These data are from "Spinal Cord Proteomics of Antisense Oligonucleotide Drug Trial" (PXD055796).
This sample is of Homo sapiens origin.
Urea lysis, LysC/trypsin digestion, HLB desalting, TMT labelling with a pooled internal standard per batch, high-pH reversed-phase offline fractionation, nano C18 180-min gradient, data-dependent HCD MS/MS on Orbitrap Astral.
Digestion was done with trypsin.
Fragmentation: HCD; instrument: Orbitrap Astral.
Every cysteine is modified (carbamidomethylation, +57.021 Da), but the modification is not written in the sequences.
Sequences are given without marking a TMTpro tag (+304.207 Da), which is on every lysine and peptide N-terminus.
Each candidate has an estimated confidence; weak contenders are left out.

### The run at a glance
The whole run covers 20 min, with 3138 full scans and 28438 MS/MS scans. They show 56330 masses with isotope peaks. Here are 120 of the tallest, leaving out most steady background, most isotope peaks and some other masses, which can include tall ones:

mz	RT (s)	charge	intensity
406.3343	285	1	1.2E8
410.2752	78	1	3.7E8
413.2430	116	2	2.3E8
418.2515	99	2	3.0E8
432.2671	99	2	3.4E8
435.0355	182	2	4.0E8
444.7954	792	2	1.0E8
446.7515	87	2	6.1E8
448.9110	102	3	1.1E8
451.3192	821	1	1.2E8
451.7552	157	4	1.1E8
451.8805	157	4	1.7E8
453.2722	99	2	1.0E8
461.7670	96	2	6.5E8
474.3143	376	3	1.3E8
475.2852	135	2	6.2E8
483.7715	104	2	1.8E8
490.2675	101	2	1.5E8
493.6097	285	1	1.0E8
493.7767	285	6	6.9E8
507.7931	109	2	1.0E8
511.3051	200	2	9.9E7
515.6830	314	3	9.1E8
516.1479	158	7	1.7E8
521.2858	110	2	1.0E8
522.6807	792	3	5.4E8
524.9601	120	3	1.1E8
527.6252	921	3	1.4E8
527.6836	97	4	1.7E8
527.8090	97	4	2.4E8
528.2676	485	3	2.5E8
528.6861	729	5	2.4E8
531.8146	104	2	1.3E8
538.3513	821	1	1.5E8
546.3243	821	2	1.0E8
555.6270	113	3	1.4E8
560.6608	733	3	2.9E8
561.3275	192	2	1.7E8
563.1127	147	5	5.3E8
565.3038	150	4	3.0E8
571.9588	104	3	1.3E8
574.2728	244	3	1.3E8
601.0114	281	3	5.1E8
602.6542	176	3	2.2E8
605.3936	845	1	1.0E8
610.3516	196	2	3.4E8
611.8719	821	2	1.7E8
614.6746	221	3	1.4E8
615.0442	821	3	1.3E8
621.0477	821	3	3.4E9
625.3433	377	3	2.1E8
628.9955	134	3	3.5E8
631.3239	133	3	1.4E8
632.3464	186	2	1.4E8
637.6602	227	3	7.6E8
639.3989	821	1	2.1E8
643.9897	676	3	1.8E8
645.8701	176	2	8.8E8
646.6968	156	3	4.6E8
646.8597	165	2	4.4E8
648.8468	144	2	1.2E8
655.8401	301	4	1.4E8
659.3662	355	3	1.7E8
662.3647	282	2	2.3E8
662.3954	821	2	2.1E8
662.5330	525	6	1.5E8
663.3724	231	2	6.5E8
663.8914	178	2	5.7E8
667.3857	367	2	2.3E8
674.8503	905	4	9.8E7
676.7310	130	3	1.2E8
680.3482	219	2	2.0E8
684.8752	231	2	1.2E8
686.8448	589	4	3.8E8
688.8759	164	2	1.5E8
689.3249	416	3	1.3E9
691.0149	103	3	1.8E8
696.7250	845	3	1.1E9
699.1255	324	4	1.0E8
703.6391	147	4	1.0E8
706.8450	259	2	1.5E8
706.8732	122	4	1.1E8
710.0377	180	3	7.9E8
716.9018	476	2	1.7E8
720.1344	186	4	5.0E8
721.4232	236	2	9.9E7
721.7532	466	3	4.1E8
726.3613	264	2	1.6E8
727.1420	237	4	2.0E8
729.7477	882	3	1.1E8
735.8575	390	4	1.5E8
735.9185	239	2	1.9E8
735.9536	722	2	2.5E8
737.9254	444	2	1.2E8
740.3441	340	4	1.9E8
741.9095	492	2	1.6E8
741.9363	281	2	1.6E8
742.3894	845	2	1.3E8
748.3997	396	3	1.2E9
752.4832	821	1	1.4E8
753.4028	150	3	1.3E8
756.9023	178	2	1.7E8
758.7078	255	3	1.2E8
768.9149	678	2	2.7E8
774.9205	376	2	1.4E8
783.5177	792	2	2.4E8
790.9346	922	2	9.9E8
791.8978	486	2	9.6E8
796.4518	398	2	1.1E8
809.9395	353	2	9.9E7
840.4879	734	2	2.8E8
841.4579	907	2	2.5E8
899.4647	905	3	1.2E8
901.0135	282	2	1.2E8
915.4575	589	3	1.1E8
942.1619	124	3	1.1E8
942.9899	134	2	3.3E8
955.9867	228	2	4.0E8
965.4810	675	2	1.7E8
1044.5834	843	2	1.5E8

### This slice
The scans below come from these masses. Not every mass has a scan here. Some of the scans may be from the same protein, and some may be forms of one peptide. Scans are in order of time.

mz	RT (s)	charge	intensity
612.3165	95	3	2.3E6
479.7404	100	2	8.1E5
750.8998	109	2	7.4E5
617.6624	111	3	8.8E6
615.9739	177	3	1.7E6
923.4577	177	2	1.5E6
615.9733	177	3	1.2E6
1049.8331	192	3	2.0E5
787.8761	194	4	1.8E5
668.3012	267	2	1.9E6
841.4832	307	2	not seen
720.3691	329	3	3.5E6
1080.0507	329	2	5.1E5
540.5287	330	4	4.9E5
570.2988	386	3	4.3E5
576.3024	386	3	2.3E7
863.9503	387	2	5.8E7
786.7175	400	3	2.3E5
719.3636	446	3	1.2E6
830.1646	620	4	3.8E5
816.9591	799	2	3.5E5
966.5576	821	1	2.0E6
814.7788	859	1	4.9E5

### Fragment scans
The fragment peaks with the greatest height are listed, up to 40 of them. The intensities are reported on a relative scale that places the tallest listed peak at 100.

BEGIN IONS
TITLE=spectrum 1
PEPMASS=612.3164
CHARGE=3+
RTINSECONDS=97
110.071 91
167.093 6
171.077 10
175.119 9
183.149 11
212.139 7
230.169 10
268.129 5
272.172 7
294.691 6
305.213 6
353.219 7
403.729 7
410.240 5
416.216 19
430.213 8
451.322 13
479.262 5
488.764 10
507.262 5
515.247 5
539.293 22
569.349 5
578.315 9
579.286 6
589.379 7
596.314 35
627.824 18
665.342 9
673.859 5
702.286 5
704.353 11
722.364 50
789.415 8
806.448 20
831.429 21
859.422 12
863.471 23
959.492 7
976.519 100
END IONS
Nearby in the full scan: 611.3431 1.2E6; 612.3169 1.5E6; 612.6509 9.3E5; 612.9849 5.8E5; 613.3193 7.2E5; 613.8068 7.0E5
Peak assignments:
110.071: Imm-H
171.077: int. P(+15.99)G
175.119: y1
268.129: int. P(+15.99)GP
272.172: y2
305.213: intact tag
403.729: y8(2+)
430.213: b6(2+)
488.764: y10(2+)
515.247: b8(2+)
539.293: y5
578.315: b3
579.286: y6-NH3
596.314: y6
665.342: b4
704.353: b5-H2O
722.364: b5
806.448: y8
831.429: a6
859.422: b6
863.471: y9
959.492: y10-NH3
976.519: y10
Sequences that fit:
* DGTSGHP(+15.99)GPIGPP(+15.99)GPR - likely
From: Collagen alpha-1(III) chain (COL3A1, P02461), if the peptide is right

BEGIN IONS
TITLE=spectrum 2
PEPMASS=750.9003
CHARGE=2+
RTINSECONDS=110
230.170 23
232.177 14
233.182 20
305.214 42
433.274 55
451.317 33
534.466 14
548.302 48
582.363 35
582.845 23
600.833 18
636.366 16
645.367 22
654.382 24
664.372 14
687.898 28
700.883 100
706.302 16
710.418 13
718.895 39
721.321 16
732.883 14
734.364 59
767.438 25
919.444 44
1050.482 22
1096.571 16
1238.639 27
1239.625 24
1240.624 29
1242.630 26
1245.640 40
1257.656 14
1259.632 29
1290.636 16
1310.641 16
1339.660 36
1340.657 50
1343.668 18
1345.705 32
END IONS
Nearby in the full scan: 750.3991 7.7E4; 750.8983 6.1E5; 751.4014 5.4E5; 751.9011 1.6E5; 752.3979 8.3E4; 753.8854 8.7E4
Peak assignments:
305.214: intact tag
433.274: b1
451.317: y1
548.302: b2
582.363: y2
710.418: y3
734.364: b4
767.438: y4
919.444: b6
1050.482: b7
Sequences that fit:
* QDADGQMK - near certain
From: Rho-associated protein kinase 2 (ROCK2, O75116)

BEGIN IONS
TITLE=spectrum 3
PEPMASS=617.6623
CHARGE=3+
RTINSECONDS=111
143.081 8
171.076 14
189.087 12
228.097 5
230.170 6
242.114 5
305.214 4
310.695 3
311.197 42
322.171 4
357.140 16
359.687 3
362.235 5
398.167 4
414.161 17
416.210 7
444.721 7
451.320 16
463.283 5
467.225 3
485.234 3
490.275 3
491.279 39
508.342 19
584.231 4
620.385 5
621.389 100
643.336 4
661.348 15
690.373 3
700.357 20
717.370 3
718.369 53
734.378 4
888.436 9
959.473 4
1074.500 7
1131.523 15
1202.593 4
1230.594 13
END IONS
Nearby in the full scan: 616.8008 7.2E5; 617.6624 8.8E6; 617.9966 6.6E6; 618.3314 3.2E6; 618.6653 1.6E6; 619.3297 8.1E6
Peak assignments:
143.081: int. P(+15.99)G-CO
171.076: int. P(+15.99)G
228.097: int. P(+15.99)GG
242.114: int. P(+15.99)GA
305.214: intact tag
311.197: y3(2+)
357.140: int. EP(+15.99)GG
362.235: b1
398.167: int. P(+15.99)GGP(+15.99)G
414.161: int. P(+15.99)GADG
451.320: y1
463.283: a2
491.279: b2
508.342: y2
621.389: y3
643.336: b4-H2O
661.348: b4
690.373: a5
700.357: b5-H2O
718.369: b5
888.436: b7
959.473: b8
1074.500: b9
1131.523: b10
1202.593: a11
1230.594: b11
Sequences that fit:
* GEP(+15.99)GGP(+15.99)GADGVP(+15.99)GK - likely
From: Collagen alpha-1(III) chain (COL3A1, P02461), if the peptide is right

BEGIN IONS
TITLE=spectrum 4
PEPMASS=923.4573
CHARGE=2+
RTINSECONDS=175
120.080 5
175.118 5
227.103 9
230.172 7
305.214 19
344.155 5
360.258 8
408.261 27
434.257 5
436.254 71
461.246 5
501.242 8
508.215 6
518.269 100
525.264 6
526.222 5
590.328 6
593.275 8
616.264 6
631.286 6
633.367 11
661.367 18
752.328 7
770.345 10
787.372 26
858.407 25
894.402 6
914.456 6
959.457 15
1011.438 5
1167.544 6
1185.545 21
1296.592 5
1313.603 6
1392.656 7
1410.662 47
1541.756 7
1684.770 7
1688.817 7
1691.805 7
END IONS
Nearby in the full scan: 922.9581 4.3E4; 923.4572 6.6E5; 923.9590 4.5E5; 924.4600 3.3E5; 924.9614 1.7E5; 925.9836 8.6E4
Peak assignments:
175.118: y1
227.103: int. PE
305.214: intact tag
408.261: a1
436.254: b1
461.246: y5
501.242: y6-NH3
518.269: y6
590.328: b3
593.275: y13(2+)
616.264: y7-NH3
633.367: a4
661.367: b4
770.345: y9-NH3
787.372: y9
858.407: y10
914.456: parent-H2O(2+)
959.457: y11
1167.544: y13-H2O
1185.545: y13
1296.592: y15-NH3
1313.603: y15
1392.656: y16-H2O
1410.662: y16
Sequences that fit:
* MPGAPETAPGDGAGASR - near certain
From: Rho-associated protein kinase 2 (ROCK2, O75116)

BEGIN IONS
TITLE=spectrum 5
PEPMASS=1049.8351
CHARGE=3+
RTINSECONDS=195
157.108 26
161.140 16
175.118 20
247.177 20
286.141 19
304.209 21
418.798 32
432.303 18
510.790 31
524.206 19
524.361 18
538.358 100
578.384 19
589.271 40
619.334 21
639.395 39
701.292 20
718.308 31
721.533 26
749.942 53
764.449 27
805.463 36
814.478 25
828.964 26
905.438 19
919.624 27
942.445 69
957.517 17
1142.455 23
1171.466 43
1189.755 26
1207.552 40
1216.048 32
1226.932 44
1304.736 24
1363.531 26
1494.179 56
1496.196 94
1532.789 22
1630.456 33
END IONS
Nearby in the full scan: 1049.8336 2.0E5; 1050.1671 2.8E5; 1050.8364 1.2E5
Peak assignments:
157.108: y1-H2O
175.118: y1
538.358: b5(2+)
589.271: y7
701.292: y8-NH3
718.308: y8
957.517: b13(2+)
1189.755: b7
1363.531: y13
Sequences that fit:
* KAGPLGGSSYEEEEEEEEGGGGGER - very likely
From: Nectin-1 (NECTIN1, Q15223)

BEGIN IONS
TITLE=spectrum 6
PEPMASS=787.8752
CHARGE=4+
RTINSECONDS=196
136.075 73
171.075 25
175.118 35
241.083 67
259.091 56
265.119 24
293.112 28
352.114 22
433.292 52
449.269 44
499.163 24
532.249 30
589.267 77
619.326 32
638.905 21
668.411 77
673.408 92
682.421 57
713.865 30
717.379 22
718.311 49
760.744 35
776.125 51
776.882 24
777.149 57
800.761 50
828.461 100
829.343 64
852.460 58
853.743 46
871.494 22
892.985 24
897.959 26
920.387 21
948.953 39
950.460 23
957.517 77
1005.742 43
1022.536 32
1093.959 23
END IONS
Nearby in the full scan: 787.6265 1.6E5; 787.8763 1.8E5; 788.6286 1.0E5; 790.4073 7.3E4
Peak assignments:
136.075: Imm-Y
175.118: y1
241.083: int. EE-H2O
259.091: int. EE
265.119: int. YE-CO
293.112: int. YE
433.292: b3(2+)
532.249: y6
589.267: y7
638.905: b8(2+)
673.408: b9-H2O(2+)
682.421: b9(2+)
718.311: y8
828.461: b11(2+)
829.343: y9-H2O
892.985: b12(2+)
957.517: b13(2+)
Sequences that fit:
* KAGPLGGSSYEEEEEEEEGGGGGER with an M+1 precursor - very likely
From: Nectin-1 (NECTIN1, Q15223)

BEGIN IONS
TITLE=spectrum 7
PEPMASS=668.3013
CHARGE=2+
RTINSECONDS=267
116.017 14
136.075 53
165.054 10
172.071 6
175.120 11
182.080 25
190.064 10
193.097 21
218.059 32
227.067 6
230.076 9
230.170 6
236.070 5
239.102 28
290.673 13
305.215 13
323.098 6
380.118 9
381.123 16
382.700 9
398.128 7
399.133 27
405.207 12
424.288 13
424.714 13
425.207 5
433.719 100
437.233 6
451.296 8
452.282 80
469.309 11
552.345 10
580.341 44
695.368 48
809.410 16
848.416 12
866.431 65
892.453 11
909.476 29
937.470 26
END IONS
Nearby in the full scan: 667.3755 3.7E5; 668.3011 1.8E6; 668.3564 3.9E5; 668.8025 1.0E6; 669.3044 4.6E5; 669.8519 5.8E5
Peak assignments:
136.075: Imm-Y
172.071: int. NG
182.080: y1
190.064: int. CG-CO
218.059: int. CG
230.076: int. DN
239.102: y2
305.215: intact tag
381.123: y3-H2O
399.133: y3
424.288: a1
452.282: b1
552.345: a2
580.341: b2
695.368: b3
809.410: b4
848.416: b5-H2O
866.431: b5
909.476: a6
937.470: b6
Sequences that fit:
* FQDNGACGY - near certain
From: 1-phosphatidylinositol 4,5-bisphosphate phosphodiesterase delta-1 (PLCD1, P51178)

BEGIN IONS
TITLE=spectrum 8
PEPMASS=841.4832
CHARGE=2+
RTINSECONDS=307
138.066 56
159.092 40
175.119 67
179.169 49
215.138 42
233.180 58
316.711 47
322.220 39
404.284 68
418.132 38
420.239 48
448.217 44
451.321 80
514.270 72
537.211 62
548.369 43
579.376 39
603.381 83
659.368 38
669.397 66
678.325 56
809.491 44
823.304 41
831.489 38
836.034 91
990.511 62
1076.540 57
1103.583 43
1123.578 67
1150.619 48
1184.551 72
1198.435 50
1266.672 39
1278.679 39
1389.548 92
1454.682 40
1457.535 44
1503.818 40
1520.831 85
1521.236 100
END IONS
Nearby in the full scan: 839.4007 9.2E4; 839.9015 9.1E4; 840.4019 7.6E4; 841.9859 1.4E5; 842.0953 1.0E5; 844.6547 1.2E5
Peak assignments:
404.284: b1
451.321: y1
579.376: y2
603.381: b4
990.511: b7
1103.583: b8
1150.619: y7
1278.679: y9
Sequences that fit:
* VGAAEEELQK - near certain
From: Ribosome-binding protein 1 (RRBP1, Q9P2E9)

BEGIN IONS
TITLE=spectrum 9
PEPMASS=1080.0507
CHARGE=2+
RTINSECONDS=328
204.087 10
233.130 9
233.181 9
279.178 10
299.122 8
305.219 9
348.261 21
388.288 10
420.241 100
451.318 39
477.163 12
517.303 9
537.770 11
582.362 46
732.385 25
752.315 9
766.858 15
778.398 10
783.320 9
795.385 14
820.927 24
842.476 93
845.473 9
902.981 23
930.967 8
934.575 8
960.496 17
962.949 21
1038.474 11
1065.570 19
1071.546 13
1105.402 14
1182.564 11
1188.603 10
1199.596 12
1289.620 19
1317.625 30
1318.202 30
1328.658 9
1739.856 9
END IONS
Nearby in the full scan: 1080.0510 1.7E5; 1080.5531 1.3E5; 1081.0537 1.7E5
Peak assignments:
420.241: b1
451.318: y1
517.303: b2
582.362: y2
732.385: b4
778.398: y10(2+)
842.476: y4
845.473: b5
960.496: b6
1071.546: parent-NH3(2+)
1182.564: y7-NH3
1188.603: b8
1199.596: y7
1317.625: b9
1739.856: y12
Sequences that fit:
* DPSQIDNNEPYMK - near certain
From: Eukaryotic translation initiation factor 3 subunit I (EIF3I, Q13347)

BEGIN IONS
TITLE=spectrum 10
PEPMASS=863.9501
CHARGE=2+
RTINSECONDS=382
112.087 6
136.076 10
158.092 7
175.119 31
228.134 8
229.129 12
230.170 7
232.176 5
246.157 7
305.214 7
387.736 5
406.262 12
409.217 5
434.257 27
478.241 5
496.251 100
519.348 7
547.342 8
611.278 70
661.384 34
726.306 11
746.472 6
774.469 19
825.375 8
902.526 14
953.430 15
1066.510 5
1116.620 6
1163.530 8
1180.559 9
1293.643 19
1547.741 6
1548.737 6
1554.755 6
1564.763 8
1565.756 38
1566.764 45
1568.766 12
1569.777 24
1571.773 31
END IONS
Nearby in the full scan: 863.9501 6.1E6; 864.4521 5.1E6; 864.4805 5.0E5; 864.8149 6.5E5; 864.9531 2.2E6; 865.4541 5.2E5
Peak assignments:
112.087: Imm-R-NH3
136.076: Imm-Y
158.092: y1-NH3
175.119: y1
228.134: int. LN
229.129: y2-NH3
246.157: y2
305.214: intact tag
406.262: a1
409.217: y3
434.257: b1
478.241: y4-H2O
496.251: y4
519.348: a2
547.342: b2
611.278: y5
661.384: b3
726.306: y6
746.472: a4
774.469: b4
825.375: y7
902.526: b5
953.430: y8
1066.510: y9
1116.620: b7
1163.530: y10-NH3
1180.559: y10
1293.643: y11
Sequences that fit:
* ELNIQVDDSYAR - near certain
From: 1-phosphatidylinositol 4,5-bisphosphate phosphodiesterase delta-1 (PLCD1, P51178)

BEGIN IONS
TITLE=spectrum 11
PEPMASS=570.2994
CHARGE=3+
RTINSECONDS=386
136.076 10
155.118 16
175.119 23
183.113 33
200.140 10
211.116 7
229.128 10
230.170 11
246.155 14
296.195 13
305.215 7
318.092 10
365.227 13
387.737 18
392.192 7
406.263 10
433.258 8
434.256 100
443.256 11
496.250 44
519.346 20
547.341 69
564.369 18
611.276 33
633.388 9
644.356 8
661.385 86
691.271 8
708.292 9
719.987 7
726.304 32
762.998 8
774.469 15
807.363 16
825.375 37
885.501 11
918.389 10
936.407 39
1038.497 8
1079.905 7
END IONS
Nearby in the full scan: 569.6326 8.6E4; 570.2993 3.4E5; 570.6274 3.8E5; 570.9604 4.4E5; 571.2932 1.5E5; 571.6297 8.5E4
Peak assignments: -
Sequences that fit: none found

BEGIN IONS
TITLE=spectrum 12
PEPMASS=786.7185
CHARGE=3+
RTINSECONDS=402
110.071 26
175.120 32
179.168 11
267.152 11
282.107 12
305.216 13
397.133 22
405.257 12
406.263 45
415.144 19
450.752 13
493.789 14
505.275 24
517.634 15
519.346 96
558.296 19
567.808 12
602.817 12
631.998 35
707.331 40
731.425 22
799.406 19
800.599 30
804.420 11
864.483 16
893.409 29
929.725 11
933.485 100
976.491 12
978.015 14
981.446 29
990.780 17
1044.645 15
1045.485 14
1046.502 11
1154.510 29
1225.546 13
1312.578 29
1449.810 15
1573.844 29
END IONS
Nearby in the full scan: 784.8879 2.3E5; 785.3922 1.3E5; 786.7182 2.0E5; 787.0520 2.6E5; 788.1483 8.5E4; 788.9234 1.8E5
Peak assignments:
175.120: y1
305.216: intact tag
406.263: b1
415.144: int. PDSD
505.275: y5
519.346: b2
707.331: y7
731.425: b4
893.409: y8
933.485: b6
1154.510: y11
1225.546: y12
1312.578: y13
Sequences that fit:
* TIPDSDISASSSWSDSTAAR - near certain
From: Epithelial discoidin domain-containing receptor 1 (DDR1, Q08345)

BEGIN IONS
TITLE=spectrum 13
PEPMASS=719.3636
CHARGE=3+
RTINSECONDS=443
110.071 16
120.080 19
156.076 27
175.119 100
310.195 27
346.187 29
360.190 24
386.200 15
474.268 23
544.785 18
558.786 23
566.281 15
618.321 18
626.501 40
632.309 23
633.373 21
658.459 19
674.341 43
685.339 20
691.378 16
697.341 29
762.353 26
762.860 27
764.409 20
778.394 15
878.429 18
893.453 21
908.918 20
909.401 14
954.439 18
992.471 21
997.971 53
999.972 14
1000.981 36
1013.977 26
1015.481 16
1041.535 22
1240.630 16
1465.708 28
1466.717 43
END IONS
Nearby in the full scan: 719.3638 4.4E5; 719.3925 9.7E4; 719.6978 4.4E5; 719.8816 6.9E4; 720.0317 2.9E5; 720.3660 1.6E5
Peak assignments:
120.080: Imm-F
175.119: y1
346.187: b3(2+)
360.190: int. PYV
386.200: b4-NH3(2+)
558.786: b7(2+)
632.309: b8(2+)
633.373: y5
674.341: b3-NH3
691.378: b3
762.353: b10(2+)
762.860: b10(2+) isotope
764.409: y6
893.453: y7
1465.708: y12
1466.717: y12 isotope
Sequences that fit:
* DRDPEAQFEMPYVVR - very likely
From: Protein arginine N-methyltransferase 5 (PRMT5, O14744)

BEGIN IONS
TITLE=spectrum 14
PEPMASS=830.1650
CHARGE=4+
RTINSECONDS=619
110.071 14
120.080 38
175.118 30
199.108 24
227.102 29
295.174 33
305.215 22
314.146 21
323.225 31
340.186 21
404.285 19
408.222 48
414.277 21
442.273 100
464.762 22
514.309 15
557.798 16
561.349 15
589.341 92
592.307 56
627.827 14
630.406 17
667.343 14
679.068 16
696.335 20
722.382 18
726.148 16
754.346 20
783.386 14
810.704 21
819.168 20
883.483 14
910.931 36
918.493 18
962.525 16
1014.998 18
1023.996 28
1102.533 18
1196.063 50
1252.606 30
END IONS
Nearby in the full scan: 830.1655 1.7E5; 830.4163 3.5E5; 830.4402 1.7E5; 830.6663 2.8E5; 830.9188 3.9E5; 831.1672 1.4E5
Peak assignments:
110.071: Imm-H
120.080: Imm-F
175.118: y1
199.108: int. PE-CO
227.102: int. PE
295.174: b2(2+)
305.215: intact tag
314.146: int. NAQ
340.186: int. PEL
408.222: b4(2+)
414.277: a1
442.273: b1
464.762: b5(2+)
514.309: y4-NH3
557.798: b7(2+)
561.349: a2
589.341: b2
592.307: b8-H2O(2+)
627.827: b9-H2O(2+)
630.406: y5
696.335: y11(2+)
1014.998: y17-NH3(2+)
1102.533: y19(2+)
Sequences that fit:
* HFPELADSAINAQLDLCEDEDVSIRR - very likely
From: Apoptosis inhibitor 5 (API5, Q9BZZ5)

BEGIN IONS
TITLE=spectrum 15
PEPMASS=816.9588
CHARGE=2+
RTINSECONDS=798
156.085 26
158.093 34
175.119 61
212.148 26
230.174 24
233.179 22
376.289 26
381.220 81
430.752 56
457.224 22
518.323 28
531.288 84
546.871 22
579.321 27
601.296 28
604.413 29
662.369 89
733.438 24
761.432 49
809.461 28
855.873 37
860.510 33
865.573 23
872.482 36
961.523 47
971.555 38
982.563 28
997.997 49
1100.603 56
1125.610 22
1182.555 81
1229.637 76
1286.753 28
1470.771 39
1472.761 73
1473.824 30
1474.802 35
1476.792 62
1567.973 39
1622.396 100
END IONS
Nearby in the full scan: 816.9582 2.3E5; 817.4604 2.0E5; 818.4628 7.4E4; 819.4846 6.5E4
Peak assignments:
158.093: y1-NH3
175.119: y1
376.289: a1
531.288: y5
662.369: b3
733.438: a4
761.432: b4
860.510: b5
872.482: y8
971.555: y9
1100.603: y10
1229.637: y11
1286.753: b9
Sequences that fit:
* VEEVVLEAIGDR - near certain
From: Paralemmin-3 (PALM3, A6NDB9)

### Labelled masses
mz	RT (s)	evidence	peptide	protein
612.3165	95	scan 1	DGTSGHP(+15.99)GPIGPP(+15.99)GPR (uncertain)	COL3A1, if the peptide is right
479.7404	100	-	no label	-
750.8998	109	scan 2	QDADGQMK	ROCK2
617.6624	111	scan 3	GEP(+15.99)GGP(+15.99)GADGVP(+15.99)GK (uncertain)	COL3A1, if the peptide is right
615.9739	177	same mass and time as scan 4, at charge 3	MPGAPETAPGDGAGASR	ROCK2
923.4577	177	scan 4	MPGAPETAPGDGAGASR	ROCK2
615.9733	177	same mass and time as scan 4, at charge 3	MPGAPETAPGDGAGASR	ROCK2
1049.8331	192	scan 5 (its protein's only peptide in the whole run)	KAGPLGGSSYEEEEEEEEGGGGGER	NECTIN1 (rests on one peptide)
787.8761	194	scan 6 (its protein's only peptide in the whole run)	KAGPLGGSSYEEEEEEEEGGGGGER with an M+1 precursor	NECTIN1 (rests on one peptide)
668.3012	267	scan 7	FQDNGACGY	PLCD1
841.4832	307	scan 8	VGAAEEELQK	RRBP1
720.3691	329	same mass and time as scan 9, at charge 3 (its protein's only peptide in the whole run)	DPSQIDNNEPYMK	EIF3I (rests on one peptide)
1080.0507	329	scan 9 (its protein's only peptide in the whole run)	DPSQIDNNEPYMK	EIF3I (rests on one peptide)
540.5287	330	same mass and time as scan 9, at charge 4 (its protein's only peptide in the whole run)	DPSQIDNNEPYMK	EIF3I (rests on one peptide)
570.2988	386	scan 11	no label	-
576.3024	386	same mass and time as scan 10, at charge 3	ELNIQVDDSYAR	PLCD1
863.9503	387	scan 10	ELNIQVDDSYAR	PLCD1
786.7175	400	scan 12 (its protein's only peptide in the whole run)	TIPDSDISASSSWSDSTAAR	DDR1 (rests on one peptide)
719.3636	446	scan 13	DRDPEAQFEMPYVVR	PRMT5
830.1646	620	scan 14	HFPELADSAINAQLDLCEDEDVSIRR	API5
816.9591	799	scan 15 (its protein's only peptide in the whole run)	VEEVVLEAIGDR	PALM3 (rests on one peptide)
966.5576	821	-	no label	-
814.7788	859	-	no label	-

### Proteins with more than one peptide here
- Scans 2 and 4: 2 peptides of Rho-associated protein kinase 2 (ROCK2, O75116). These scans cover residues 10-26 and 853-860 of its 1388 residues.
- Scans 7 and 10: 2 peptides of 1-phosphatidylinositol 4,5-bisphosphate phosphodiesterase delta-1 (PLCD1, P51178). These scans cover residues 171-182 and 593-601 of its 756 residues.